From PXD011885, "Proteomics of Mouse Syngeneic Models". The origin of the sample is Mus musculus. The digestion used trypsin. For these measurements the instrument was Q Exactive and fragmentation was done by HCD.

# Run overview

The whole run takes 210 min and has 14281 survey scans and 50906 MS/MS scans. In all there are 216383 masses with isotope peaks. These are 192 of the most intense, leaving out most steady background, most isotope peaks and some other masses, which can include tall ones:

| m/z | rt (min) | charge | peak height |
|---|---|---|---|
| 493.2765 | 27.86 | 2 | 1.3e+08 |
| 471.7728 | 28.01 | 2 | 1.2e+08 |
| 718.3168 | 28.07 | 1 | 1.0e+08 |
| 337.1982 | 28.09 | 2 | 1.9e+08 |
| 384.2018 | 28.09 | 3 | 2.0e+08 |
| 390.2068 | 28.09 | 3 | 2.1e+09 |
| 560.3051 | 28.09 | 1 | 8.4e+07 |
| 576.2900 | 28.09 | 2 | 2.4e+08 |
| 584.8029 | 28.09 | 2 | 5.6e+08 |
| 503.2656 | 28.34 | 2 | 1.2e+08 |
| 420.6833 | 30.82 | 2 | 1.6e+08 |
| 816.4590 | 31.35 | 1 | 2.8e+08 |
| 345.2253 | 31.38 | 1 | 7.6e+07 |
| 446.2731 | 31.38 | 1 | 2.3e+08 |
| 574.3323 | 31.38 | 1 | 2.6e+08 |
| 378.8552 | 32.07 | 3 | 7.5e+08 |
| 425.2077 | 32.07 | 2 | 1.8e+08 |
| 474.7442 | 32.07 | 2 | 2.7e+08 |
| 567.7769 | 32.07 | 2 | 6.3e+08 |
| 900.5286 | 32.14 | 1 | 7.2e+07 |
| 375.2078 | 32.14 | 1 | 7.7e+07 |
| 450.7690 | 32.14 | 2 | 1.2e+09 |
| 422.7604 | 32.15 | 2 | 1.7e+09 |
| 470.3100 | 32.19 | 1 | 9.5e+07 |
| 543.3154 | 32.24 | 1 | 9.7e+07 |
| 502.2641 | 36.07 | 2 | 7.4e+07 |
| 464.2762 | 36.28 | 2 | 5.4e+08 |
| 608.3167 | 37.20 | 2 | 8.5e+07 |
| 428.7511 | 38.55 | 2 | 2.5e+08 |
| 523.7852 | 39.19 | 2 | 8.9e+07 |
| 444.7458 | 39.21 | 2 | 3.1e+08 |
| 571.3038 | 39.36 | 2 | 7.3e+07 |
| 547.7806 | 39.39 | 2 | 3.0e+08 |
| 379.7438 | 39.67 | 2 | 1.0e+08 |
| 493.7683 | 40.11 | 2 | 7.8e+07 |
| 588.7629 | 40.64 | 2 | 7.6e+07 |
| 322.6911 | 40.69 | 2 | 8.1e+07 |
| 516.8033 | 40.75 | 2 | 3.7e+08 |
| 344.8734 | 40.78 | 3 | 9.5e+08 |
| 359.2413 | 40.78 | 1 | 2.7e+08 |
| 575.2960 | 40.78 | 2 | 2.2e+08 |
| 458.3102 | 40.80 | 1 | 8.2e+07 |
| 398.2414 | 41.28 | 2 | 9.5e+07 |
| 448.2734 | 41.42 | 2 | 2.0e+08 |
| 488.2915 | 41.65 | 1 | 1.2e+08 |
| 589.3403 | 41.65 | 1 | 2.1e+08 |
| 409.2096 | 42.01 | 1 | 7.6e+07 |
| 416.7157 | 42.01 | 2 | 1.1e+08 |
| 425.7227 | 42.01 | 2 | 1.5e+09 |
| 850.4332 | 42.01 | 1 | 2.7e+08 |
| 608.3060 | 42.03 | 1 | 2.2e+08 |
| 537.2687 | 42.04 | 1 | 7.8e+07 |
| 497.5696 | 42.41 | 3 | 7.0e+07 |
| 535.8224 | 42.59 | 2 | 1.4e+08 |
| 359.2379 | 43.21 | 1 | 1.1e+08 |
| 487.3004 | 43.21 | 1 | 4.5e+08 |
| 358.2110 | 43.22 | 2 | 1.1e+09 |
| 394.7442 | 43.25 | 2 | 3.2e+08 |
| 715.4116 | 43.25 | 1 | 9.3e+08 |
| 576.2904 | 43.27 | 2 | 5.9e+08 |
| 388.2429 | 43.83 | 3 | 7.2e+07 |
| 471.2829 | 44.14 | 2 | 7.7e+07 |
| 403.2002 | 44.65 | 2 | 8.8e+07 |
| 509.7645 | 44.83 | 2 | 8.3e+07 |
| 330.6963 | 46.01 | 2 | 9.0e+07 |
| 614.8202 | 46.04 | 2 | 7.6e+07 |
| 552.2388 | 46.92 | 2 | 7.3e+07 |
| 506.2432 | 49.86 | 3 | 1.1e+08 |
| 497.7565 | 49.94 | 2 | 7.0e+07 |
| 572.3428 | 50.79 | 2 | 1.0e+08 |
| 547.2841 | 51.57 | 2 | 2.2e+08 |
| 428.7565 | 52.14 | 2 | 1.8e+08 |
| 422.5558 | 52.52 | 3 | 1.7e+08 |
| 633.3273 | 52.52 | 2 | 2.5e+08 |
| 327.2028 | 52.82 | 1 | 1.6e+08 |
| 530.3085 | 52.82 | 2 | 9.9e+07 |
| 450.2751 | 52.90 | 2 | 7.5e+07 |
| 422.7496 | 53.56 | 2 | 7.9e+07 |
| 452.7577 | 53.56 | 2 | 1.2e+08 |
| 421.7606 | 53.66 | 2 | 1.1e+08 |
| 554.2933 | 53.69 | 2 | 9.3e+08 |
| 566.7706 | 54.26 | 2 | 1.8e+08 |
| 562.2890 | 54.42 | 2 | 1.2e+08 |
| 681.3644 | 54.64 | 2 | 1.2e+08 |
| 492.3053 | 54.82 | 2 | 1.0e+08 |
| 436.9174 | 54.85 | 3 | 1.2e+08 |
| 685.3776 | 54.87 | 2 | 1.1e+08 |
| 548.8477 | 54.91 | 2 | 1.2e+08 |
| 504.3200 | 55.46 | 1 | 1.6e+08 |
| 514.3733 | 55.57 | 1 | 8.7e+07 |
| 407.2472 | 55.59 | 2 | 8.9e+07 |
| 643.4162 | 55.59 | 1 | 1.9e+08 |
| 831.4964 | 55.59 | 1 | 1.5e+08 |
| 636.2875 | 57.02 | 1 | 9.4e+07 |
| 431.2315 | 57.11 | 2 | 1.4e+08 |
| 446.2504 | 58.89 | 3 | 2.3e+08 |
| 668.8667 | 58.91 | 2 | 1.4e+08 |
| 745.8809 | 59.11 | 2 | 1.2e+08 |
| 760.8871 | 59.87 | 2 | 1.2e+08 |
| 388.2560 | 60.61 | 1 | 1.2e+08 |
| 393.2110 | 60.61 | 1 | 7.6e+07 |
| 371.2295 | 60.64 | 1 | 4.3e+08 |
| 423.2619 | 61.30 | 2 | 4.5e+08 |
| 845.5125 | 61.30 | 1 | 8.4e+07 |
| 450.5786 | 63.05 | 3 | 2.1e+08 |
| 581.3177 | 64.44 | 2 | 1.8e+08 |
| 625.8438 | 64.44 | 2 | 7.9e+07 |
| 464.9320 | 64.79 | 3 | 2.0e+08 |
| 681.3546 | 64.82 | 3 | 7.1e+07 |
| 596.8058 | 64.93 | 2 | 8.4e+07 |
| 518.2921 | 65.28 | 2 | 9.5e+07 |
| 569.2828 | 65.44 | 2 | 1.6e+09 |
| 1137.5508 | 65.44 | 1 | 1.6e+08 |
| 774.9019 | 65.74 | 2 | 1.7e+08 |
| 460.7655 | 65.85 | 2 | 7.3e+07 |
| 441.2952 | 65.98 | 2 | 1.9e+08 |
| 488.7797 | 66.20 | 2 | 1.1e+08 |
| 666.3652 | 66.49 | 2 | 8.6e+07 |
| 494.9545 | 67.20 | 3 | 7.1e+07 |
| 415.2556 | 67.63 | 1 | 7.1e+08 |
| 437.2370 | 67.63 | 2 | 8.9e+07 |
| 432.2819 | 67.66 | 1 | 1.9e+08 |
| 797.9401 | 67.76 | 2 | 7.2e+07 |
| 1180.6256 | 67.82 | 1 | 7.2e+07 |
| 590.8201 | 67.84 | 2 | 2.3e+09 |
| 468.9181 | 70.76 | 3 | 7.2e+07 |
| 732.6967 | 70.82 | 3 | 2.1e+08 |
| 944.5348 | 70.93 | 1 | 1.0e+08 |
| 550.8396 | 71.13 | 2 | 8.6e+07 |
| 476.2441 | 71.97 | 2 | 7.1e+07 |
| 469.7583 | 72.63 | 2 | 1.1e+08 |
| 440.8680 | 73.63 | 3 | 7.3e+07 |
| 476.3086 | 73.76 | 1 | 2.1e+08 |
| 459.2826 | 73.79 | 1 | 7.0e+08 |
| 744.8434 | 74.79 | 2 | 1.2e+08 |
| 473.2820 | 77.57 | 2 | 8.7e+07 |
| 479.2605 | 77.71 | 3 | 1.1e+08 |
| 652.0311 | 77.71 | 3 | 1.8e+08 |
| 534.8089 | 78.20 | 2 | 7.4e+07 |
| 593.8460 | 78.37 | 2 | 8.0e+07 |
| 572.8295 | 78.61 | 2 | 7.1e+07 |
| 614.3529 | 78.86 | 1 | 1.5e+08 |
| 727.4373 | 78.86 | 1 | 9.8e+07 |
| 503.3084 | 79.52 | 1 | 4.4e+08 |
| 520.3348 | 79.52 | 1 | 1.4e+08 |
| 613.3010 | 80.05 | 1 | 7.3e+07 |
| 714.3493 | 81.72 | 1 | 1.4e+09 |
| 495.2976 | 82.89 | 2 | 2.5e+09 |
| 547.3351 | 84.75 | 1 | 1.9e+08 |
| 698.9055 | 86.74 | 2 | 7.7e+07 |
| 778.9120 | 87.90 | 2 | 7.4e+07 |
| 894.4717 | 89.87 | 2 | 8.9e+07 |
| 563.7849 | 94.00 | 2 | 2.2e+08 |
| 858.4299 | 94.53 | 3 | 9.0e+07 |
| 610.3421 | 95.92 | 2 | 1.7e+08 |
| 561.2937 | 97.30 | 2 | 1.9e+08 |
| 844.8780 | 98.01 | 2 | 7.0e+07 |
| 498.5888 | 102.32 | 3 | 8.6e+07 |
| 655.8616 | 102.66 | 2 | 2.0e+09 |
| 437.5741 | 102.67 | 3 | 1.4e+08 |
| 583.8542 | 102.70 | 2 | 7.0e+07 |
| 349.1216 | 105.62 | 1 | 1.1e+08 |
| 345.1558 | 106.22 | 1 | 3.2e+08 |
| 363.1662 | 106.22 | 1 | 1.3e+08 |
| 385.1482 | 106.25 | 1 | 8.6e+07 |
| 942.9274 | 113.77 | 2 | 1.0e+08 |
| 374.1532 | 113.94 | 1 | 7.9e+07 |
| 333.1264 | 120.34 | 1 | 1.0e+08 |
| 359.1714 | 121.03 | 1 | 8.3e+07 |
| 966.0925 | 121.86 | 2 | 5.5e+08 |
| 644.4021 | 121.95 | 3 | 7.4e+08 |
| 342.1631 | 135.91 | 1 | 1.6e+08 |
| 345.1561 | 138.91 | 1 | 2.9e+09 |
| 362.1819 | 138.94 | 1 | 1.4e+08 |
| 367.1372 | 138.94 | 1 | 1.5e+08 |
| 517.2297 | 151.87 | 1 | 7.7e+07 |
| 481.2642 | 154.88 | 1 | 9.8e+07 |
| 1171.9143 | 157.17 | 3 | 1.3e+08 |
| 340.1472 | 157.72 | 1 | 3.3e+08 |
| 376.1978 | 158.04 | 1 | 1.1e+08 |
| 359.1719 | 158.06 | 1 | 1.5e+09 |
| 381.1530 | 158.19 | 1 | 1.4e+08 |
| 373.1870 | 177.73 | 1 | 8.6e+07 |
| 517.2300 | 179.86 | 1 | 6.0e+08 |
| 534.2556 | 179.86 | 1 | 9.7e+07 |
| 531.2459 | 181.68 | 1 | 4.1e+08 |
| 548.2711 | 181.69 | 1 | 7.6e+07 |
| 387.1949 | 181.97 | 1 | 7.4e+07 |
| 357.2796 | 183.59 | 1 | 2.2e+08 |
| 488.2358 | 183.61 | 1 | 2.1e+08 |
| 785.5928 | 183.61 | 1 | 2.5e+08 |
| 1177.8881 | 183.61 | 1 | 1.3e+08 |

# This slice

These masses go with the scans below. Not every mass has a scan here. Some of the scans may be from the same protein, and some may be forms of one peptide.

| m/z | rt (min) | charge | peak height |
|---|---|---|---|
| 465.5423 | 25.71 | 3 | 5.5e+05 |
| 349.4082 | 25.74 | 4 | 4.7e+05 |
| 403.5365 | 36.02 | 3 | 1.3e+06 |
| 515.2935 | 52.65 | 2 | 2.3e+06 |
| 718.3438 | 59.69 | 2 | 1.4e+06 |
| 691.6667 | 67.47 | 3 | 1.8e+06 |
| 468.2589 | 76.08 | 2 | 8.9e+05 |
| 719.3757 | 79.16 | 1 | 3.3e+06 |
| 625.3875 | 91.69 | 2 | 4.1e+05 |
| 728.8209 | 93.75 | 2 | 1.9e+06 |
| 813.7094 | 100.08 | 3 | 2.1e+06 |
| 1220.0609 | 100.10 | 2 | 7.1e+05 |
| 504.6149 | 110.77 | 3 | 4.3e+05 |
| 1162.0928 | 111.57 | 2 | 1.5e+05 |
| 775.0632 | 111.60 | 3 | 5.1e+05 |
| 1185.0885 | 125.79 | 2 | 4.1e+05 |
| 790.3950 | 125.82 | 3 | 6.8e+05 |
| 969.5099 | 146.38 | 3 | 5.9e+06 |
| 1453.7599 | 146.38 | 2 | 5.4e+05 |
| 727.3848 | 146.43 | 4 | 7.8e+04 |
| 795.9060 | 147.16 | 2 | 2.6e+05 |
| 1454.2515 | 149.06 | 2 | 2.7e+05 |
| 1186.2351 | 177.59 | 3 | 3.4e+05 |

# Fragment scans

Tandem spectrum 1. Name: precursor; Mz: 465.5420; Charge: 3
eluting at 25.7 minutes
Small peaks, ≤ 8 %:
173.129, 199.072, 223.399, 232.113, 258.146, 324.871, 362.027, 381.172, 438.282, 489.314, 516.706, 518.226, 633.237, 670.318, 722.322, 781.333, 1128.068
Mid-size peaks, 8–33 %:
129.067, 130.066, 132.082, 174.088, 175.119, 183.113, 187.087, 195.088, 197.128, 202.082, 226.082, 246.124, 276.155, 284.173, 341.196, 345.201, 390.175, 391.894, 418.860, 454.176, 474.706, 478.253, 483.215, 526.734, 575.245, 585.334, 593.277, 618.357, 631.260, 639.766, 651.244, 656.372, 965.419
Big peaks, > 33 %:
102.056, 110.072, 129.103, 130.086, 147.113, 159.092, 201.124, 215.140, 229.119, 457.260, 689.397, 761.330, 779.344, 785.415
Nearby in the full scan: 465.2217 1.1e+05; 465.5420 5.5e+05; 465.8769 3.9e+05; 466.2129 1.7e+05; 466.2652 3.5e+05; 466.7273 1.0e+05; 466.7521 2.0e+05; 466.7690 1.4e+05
Leading candidate: VENSWGEDHGHK
Certainty: 99%
Protein: Bleomycin hydrolase (Blmh, Q8R016)
Interpreted peaks:
ion	m/z
imm. E	102.056
imm. H	110.072
y1-H2O	129.103
y1-NH3	130.086
y1	147.113
imm. W	159.092
internal NS-CO	174.088
internal HG	195.088
a2	201.124
internal NS	202.082
b2	229.119
y2	284.173
y3	341.196
y7-H2O++	381.172
y7++	390.175
y8-NH3++	474.706
y4	478.253
y8++	483.215
y9-NH3++	518.226
y9++	526.734
y10-NH3++	575.245
y5	593.277
y11-NH3++	639.766
y6	722.322
y7-H2O	761.330
y7	779.344
y8	965.419
Probably co-isolated: EIAESVRK, 2+, precursor 466.27. Ions: y4 489.314, y5 618.357, y6 689.397, b7 785.415

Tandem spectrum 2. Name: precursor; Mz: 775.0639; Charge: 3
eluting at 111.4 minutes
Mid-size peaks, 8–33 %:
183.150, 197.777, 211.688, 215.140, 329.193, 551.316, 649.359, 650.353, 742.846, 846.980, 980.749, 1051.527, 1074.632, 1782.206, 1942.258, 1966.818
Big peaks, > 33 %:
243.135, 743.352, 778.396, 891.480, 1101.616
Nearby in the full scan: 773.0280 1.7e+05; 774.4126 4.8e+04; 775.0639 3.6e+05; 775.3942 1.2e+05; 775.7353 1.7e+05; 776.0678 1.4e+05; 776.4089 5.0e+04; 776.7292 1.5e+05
Leading candidate: LEVFLC[+57.0215]C[+57.0215]ATQPIIESSTNIK
Certainty: 90%
Protein: Protein XRP2 (Rp2, Q9EPK2)
Interpreted peaks:
ion	m/z
a2	215.140
b2	243.135
y10++	551.316
y6	649.359
y7	778.396
y8	891.480
y10	1101.616

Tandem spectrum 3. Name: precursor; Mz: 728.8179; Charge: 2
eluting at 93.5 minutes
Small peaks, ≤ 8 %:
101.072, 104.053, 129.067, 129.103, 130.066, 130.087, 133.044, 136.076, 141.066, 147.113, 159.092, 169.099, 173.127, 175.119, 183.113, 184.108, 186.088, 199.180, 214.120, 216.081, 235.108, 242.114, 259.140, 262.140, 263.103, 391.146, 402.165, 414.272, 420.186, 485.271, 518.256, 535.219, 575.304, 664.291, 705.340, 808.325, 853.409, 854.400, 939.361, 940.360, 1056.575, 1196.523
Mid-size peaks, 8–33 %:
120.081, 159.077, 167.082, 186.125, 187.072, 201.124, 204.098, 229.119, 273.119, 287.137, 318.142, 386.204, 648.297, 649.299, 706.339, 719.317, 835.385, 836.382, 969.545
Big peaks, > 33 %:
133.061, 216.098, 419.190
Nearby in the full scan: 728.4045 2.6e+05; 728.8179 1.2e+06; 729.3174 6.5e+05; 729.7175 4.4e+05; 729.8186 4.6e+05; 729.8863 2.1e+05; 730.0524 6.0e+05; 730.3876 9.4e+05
Leading candidate: FDTGNLC[+57.0215]MVTGGAN
Certainty: 99%
Protein: Small ribosomal subunit protein eS4 (Rps4x, P62702)
Interpreted peaks:
ion	m/z
imm. M	104.053
imm. F	120.081
imm. C(cam)	133.044
y1	133.061
y2-H2O	186.088
y2-NH3	187.072
y2	204.098
internal TGG	216.098
a2	235.108
b2	263.103
internal TGN	273.119
internal TGGA	287.137
y4	318.142
internal TGNL	386.204
internal C[+57.0215]MV	391.146
y5-NH3	402.165
y5	419.190
y6	518.256
b5	535.219
b6	648.297
y7	649.299
b7	808.325
b8	939.361
b8 M+1	940.360
b11	1196.523

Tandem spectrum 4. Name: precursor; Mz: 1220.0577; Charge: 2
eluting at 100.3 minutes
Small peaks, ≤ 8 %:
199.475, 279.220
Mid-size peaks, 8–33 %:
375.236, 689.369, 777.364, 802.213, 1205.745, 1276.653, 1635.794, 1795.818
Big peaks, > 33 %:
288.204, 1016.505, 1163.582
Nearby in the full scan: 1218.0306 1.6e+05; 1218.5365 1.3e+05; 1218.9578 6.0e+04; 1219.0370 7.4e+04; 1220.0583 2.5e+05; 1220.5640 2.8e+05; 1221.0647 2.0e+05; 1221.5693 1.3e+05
Leading candidate: VDSDNLC[+57.0215]TEEIFPTEGAGTDLR
Certainty: 90%
Protein: NADH-ubiquinone oxidoreductase 75 kDa subunit, mitochondrial (Ndufs1, Q91VD9)
Interpreted peaks:
ion	m/z
y2	288.204
y7	689.369
y10	1016.505
y11	1163.582
y12	1276.653
y15	1635.794
y16	1795.818

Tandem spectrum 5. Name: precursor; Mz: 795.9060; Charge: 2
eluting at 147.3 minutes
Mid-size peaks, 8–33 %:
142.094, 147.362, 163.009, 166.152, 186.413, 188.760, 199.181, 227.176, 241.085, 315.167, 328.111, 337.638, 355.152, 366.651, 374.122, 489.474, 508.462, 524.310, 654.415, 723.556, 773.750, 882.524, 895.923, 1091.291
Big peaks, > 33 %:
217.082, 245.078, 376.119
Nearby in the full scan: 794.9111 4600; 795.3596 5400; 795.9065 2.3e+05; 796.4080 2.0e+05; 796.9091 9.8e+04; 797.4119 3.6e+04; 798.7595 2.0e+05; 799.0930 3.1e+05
Leading candidate: ILLSNILDVMDEES
Certainty: 60%
Protein: Tyrosine-protein kinase BTK (Btk, P35991), if the peptide is right
Interpreted peaks:
ion	m/z
a2	199.181
y2-H2O	217.082
b2	227.176
internal LSN	315.167
internal DEE	374.122
internal MDE	376.119
b5-NH3	524.310
b6	654.415
b8	882.524

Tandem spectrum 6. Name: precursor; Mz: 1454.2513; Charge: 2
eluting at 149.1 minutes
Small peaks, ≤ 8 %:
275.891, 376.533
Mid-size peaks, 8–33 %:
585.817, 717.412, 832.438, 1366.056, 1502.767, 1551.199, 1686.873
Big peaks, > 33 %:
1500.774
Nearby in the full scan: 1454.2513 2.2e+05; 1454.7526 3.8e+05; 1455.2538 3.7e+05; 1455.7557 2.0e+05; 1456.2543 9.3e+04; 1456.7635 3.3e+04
Leading candidate: GLYGINEDVFLSVPC[+57.0215]ILGQN[+0.9840]GISDVVK
Certainty: 60%
Protein: L-lactate dehydrogenase A chain (Ldha, P06151), if the peptide is right
Interpreted peaks:
ion	m/z
y7	717.412
y8	832.438
y14	1500.774
y16	1686.873

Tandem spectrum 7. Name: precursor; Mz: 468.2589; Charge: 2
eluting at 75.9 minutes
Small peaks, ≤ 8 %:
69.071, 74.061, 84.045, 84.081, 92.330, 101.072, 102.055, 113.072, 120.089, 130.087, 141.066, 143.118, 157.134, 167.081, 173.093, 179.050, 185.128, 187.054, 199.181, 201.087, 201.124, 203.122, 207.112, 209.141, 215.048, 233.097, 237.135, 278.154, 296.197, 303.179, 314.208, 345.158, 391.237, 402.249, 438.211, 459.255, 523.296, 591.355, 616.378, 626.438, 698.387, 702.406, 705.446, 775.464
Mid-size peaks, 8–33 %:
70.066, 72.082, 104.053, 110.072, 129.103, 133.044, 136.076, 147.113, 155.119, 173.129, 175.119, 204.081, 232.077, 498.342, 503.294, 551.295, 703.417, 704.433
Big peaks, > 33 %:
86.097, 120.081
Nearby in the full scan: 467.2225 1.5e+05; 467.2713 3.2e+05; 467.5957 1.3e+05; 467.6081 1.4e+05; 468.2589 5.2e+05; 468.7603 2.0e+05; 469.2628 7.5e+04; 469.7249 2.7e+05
Leading candidate: C[+57.0215]AISILMK
Certainty: 80%
Protein: L-lactate dehydrogenase A chain (Ldha, P06151), if the peptide is right
Interpreted peaks:
ion	m/z
imm. K-NH3	84.081
imm. L/I	86.097
imm. M	104.053
y1-H2O	129.103
y1-NH3	130.087
a1	133.044
y1	147.113
a2	204.081
b2	232.077
y2	278.154
internal ISI-H2O	296.197
internal ISI	314.208
b3	345.158
y3	391.237
p-H2O++	459.255
y5	591.355
y6	704.433
y7	775.464

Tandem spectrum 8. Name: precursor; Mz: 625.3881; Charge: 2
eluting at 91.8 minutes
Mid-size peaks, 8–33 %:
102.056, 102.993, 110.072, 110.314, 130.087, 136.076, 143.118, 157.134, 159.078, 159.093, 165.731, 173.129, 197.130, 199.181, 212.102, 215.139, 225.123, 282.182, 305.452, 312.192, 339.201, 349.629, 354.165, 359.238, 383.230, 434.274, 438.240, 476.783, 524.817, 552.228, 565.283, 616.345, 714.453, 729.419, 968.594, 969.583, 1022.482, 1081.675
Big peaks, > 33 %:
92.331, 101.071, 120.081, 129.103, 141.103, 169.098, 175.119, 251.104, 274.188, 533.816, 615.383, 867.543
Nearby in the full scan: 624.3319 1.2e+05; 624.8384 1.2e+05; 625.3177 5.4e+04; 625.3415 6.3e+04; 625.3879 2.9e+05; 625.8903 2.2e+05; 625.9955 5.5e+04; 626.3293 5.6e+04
Leading candidate: APLTPQLLLQR
Certainty: 90%
Protein: Leucine-rich repeat and WD repeat-containing protein 1 (LRWD1, Q8BUI3)
Interpreted peaks:
ion	m/z
imm. Q	101.071
a2	141.103
b2	169.098
y1	175.119
b3	282.182
internal PLT	312.192
internal PQL	339.201
b4	383.230
y7++	434.274
y7	867.543
y8	968.594
y9	1081.675

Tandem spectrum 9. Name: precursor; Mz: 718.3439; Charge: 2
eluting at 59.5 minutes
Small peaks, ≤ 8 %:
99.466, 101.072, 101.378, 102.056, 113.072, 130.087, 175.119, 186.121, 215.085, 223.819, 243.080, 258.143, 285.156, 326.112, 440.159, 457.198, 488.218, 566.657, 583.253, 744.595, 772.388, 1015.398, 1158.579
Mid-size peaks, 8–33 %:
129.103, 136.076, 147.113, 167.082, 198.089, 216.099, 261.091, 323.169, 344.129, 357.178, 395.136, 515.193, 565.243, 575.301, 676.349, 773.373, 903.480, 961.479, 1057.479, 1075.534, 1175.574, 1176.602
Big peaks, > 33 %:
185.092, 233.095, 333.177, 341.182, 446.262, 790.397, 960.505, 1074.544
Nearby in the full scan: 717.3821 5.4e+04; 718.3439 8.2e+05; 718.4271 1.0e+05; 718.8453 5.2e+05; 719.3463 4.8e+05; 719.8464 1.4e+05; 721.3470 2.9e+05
Leading candidate: EMTNGINTEIGEK
Certainty: 99%
Protein: Antigen peptide transporter 2 (Tap2, P36371)
Interpreted peaks:
ion	m/z
a1	102.056
y1-H2O	129.103
y1-NH3	130.087
y1	147.113
internal TN-H2O	198.089
internal TN	216.099
a2	233.095
b2-H2O	243.080
y2-H2O	258.143
b2	261.091
internal NGI	285.156
y3	333.177
b3-H2O	344.129
y4	446.262
b5-H2O	515.193
y5	575.301
y6	676.349
y7-H2O	772.388
y7-NH3	773.373
y7	790.397
y8	903.480
y9	960.505
y10	1074.544
y11-NH3	1158.579

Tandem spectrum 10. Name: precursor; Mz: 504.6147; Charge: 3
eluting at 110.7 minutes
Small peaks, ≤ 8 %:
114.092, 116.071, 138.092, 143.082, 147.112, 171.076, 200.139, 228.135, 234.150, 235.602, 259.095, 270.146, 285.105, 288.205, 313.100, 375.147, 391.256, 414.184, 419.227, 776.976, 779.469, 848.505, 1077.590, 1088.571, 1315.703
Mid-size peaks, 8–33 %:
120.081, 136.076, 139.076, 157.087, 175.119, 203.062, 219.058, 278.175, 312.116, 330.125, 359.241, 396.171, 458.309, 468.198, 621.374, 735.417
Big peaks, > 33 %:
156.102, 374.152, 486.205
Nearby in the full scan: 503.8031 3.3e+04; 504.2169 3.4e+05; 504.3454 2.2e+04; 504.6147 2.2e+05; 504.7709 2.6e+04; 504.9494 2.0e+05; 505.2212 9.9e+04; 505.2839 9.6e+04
Leading candidate: STVFGTALNYVALR
Certainty: 99%
Protein: Lanosterol synthase (Lss, Q8BLN5)
Interpreted peaks:
ion	m/z
imm. F	120.081
imm. Y	136.076
b2-H2O	171.076
y1	175.119
b3-H2O	270.146
y2	288.205
y3	359.241
y4	458.309
y5	621.374
y6	735.417
y7	848.505

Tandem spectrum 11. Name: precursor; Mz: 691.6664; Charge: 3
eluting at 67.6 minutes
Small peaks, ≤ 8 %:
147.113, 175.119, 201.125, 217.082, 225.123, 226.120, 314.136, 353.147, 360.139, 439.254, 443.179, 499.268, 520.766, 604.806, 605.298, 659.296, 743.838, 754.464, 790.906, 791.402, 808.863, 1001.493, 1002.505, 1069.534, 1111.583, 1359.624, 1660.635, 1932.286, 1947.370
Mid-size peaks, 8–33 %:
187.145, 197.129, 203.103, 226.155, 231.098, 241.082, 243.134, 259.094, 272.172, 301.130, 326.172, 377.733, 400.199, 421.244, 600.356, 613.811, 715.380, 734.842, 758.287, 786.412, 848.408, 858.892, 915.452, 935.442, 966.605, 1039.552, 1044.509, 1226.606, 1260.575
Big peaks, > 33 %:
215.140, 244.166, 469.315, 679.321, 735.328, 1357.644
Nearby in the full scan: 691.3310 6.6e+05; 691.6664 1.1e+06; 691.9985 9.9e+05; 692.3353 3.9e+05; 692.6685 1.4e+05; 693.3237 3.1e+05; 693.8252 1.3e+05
Leading candidate: HYVVC[+57.0215]STPQSQYYLAEK
Certainty: 90%
Protein: Tyrosine-protein kinase BTK (Btk, P35991)
Interpreted peaks:
ion	m/z
y1	147.113
b2	301.130
b3	400.199
b4	499.268
y10-H2O++	604.806
y10-NH3++	605.298
y10++	613.811
b5	659.296
y6	786.412
y8	1001.493
y8 M+1	1002.505
y10	1226.606
Probably co-isolated: EIITEEPSEEEADMPKPK, 3+, precursor 691.33. Ions: b2 243.134, y2 244.166, y4 469.315, y5 600.356, y6 715.380, y9 1044.509, y11 1260.575, y12 1357.644

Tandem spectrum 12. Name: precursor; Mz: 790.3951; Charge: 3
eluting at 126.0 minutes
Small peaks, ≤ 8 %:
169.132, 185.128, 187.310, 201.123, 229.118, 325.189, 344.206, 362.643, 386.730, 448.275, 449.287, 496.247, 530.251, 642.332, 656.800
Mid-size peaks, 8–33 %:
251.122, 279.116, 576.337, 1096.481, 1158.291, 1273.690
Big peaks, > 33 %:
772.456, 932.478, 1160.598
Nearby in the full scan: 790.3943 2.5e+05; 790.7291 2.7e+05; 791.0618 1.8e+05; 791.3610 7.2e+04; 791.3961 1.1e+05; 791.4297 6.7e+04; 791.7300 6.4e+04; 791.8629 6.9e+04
Leading candidate: MFMSELSGNVIDIC[+57.0215]PVGALTSK
Certainty: 90%
Protein: NADH-ubiquinone oxidoreductase 75 kDa subunit, mitochondrial (Ndufs1, Q91VD9)
Interpreted peaks:
ion	m/z
internal AL	185.128
internal LS	201.123
internal ID	229.118
a2	251.122
b2	279.116
internal PVGA	325.189
y8++	386.730
y4	448.275
y6	576.337
y8	772.456
y9	932.478
b10	1096.481
y11	1160.598
y12	1273.690

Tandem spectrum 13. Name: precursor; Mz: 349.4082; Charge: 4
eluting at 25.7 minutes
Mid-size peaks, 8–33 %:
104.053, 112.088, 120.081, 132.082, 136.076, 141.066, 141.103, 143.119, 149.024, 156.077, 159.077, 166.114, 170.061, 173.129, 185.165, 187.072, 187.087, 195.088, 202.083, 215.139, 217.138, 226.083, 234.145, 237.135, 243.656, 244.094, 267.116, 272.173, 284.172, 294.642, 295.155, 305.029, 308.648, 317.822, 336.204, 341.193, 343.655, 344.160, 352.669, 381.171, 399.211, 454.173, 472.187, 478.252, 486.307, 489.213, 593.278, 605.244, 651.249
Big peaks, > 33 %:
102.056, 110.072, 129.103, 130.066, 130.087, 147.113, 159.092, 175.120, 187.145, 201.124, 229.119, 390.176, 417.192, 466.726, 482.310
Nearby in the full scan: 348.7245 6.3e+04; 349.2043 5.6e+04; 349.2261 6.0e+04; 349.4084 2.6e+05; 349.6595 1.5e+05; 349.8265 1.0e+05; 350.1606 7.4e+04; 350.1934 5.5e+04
Same neutral mass as scan 1, in a different charge state and at about the same time. The peaks in common include that scan's b2, y1, y2, y3, y4, y5 and y7++.
Leading candidate: VENSWGEDHGHK
Certainty: 99%
Protein: Bleomycin hydrolase (Blmh, Q8R016)
Interpreted peaks:
ion	m/z
imm. E	102.056
imm. H	110.072
y1-H2O	129.103
y1-NH3	130.087
y1	147.113
imm. W	159.092
a2	201.124
b2	229.119
y2	284.172
y3	341.193
y7-H2O++	381.171
y7++	390.176
y4	478.252
y5	593.278

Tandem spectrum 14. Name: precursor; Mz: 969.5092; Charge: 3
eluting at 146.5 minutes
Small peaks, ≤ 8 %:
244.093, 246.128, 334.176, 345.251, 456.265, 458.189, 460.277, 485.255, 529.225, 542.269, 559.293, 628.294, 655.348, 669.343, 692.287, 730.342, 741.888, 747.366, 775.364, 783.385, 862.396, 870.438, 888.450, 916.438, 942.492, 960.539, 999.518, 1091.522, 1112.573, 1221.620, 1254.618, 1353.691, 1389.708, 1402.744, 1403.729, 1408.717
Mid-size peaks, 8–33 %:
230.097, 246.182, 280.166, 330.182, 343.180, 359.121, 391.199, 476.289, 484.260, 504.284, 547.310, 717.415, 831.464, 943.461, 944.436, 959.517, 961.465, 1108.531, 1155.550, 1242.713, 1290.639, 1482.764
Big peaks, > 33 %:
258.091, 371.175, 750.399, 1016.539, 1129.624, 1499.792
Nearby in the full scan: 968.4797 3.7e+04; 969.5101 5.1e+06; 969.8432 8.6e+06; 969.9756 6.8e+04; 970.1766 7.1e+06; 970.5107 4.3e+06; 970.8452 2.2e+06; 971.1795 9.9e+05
Leading candidate: GLYGINEDVFLSVPC[+57.0215]ILGQNGISDVVK
Certainty: 99%
Protein: L-lactate dehydrogenase A chain (Ldha, P06151)
Interpreted peaks:
ion	m/z
internal PC[+57.0215]-CO	230.097
internal NE	244.093
y2	246.182
internal PC[+57.0215]	258.091
b3	334.176
y3	345.251
internal NED	359.121
internal PC[+57.0215]I	371.175
b4	391.199
internal NEDV	458.189
y4	460.277
a5	476.289
internal PC[+57.0215]IL	484.260
b5	504.284
y5	547.310
internal PC[+57.0215]ILGQ	669.343
y7	717.415
b7-NH3	730.342
y14-NH3++	741.888
b7	747.366
y14++	750.399
y8	831.464
b8	862.396
y9-NH3	942.492
b9-H2O	943.461
b9-NH3	944.436
y9	959.517
b9	961.465
y10-NH3	999.518
y10	1016.539
b10	1108.531
y11	1129.624
b11	1221.620
y12	1242.713
b12-H2O	1290.639
b13-H2O	1389.708
y13	1402.744
y14-NH3	1482.764
y14	1499.792

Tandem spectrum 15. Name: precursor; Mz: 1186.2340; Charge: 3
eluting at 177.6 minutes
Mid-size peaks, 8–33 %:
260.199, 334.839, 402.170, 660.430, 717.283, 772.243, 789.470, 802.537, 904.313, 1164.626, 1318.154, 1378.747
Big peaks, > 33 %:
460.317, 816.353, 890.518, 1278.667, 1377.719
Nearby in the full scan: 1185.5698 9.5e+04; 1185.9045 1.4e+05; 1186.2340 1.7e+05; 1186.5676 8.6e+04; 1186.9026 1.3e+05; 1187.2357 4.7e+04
Leading candidate: NDIGDAMVFC[+57.0215]LNNAEAAEEIVDC[+57.0215]ITESLSILK isolated at M+2
Certainty: 70%
Close rivals: NDIGDAMVFC[+57.0215]LN[+0.9840]NAEAAEEIVDC[+57.0215]ITESLSILK isolated at M+1, probability 10%; NDIGDAMVFC[+57.0215]LNN[+0.9840]AEAAEEIVDC[+57.0215]ITESLSILK isolated at M+1, probability 10%
Either deamidation, or the instrument picked a heavier isotope.
Protein: U2 snRNP-associated SURP motif-containing protein (U2surp, Q6NV83)
Interpreted peaks, taking the likeliest candidate:
ion	m/z
y2	260.199
y4	460.317
y6	660.430
b7	717.283
y7	789.470
b8	816.353
y8	890.518
y11	1278.667
y12	1377.719

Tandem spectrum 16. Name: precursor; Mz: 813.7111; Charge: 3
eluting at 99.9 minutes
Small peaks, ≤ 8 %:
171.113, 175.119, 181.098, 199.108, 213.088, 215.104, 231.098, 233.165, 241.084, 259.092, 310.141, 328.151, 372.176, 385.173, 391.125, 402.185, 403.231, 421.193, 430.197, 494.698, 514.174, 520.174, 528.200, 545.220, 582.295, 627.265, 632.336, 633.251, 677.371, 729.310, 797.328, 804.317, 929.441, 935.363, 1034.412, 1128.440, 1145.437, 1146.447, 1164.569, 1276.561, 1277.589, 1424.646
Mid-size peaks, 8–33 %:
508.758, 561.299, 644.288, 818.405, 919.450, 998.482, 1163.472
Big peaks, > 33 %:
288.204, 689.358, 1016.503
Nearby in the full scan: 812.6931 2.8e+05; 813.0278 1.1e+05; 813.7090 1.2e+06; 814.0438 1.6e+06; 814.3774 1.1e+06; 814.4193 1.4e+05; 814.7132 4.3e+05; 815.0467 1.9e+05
Same neutral mass as scan 4, in a different charge state and at about the same time. Shared peaks include that scan's y2, y7 and y10.
Leading candidate: VDSDNLC[+57.0215]TEEIFPTEGAGTDLR
Certainty: 99%
Protein: NADH-ubiquinone oxidoreductase 75 kDa subunit, mitochondrial (Ndufs1, Q91VD9)
Interpreted peaks:
ion	m/z
internal PT-CO	171.113
y1	175.119
internal PT-H2O	181.098
internal PT	199.108
internal TE-H2O	213.088
b2	215.104
internal TE	231.098
internal EE-H2O	241.084
internal EE	259.092
y2	288.204
internal PTE-H2O	310.141
internal PTE	328.151
internal EEI	372.176
internal PTEG	385.173
y3	403.231
internal SDNL	430.197
y10++	508.758
b5-NH3	514.174
internal C[+57.0215]TEE	520.174
y5	561.299
y11++	582.295
b6-NH3	627.265
y6	632.336
b6	644.288
y7	689.358
b7	804.317
y8	818.405
y9	919.450
y10-H2O	998.482
y10	1016.503
b9	1034.412
b10-H2O	1145.437
b10-NH3	1146.447
b10	1163.472
b11	1276.561

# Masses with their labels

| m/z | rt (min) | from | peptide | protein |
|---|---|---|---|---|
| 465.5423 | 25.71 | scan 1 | VENSWGEDHGHK | Blmh |
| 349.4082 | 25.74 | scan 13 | VENSWGEDHGHK | Blmh |
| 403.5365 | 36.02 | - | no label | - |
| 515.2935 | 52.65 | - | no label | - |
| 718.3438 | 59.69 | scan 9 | EMTNGINTEIGEK | Tap2 |
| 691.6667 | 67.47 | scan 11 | HYVVC[+57.0215]STPQSQYYLAEK | Btk |
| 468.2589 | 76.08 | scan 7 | C[+57.0215]AISILMK (uncertain) | Ldha, if the peptide is right |
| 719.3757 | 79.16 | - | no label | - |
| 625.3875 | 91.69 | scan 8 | APLTPQLLLQR | LRWD1 |
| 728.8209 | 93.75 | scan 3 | FDTGNLC[+57.0215]MVTGGAN | Rps4x |
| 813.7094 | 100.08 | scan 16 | VDSDNLC[+57.0215]TEEIFPTEGAGTDLR | Ndufs1 |
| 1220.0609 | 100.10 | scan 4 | VDSDNLC[+57.0215]TEEIFPTEGAGTDLR | Ndufs1 |
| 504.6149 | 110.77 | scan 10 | STVFGTALNYVALR | Lss |
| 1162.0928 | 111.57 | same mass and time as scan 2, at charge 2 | LEVFLC[+57.0215]C[+57.0215]ATQPIIESSTNIK | Rp2 |
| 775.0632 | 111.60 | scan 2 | LEVFLC[+57.0215]C[+57.0215]ATQPIIESSTNIK | Rp2 |
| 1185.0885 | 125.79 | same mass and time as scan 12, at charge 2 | MFMSELSGNVIDIC[+57.0215]PVGALTSK | Ndufs1 |
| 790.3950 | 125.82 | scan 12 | MFMSELSGNVIDIC[+57.0215]PVGALTSK | Ndufs1 |
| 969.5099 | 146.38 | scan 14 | GLYGINEDVFLSVPC[+57.0215]ILGQNGISDVVK | Ldha |
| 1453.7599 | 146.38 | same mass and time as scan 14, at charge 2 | GLYGINEDVFLSVPC[+57.0215]ILGQNGISDVVK | Ldha |
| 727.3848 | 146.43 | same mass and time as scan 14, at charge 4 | GLYGINEDVFLSVPC[+57.0215]ILGQNGISDVVK | Ldha |
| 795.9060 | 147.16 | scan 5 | ILLSNILDVMDEES (uncertain) | Btk, if the peptide is right |
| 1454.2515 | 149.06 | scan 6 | GLYGINEDVFLSVPC[+57.0215]ILGQN[+0.9840]GISDVVK (uncertain) | Ldha, if the peptide is right |
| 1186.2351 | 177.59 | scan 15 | NDIGDAMVFC[+57.0215]LNNAEAAEEIVDC[+57.0215]ITESLSILK isolated at M+2 (uncertain) | U2surp |

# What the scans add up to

- Scans 4, 12 and 16: 2 peptides of NADH-ubiquinone oxidoreductase 75 kDa subunit, mitochondrial (Ndufs1, Q91VD9). These scans cover residues 213-234 and 361-382 of its 727 residues.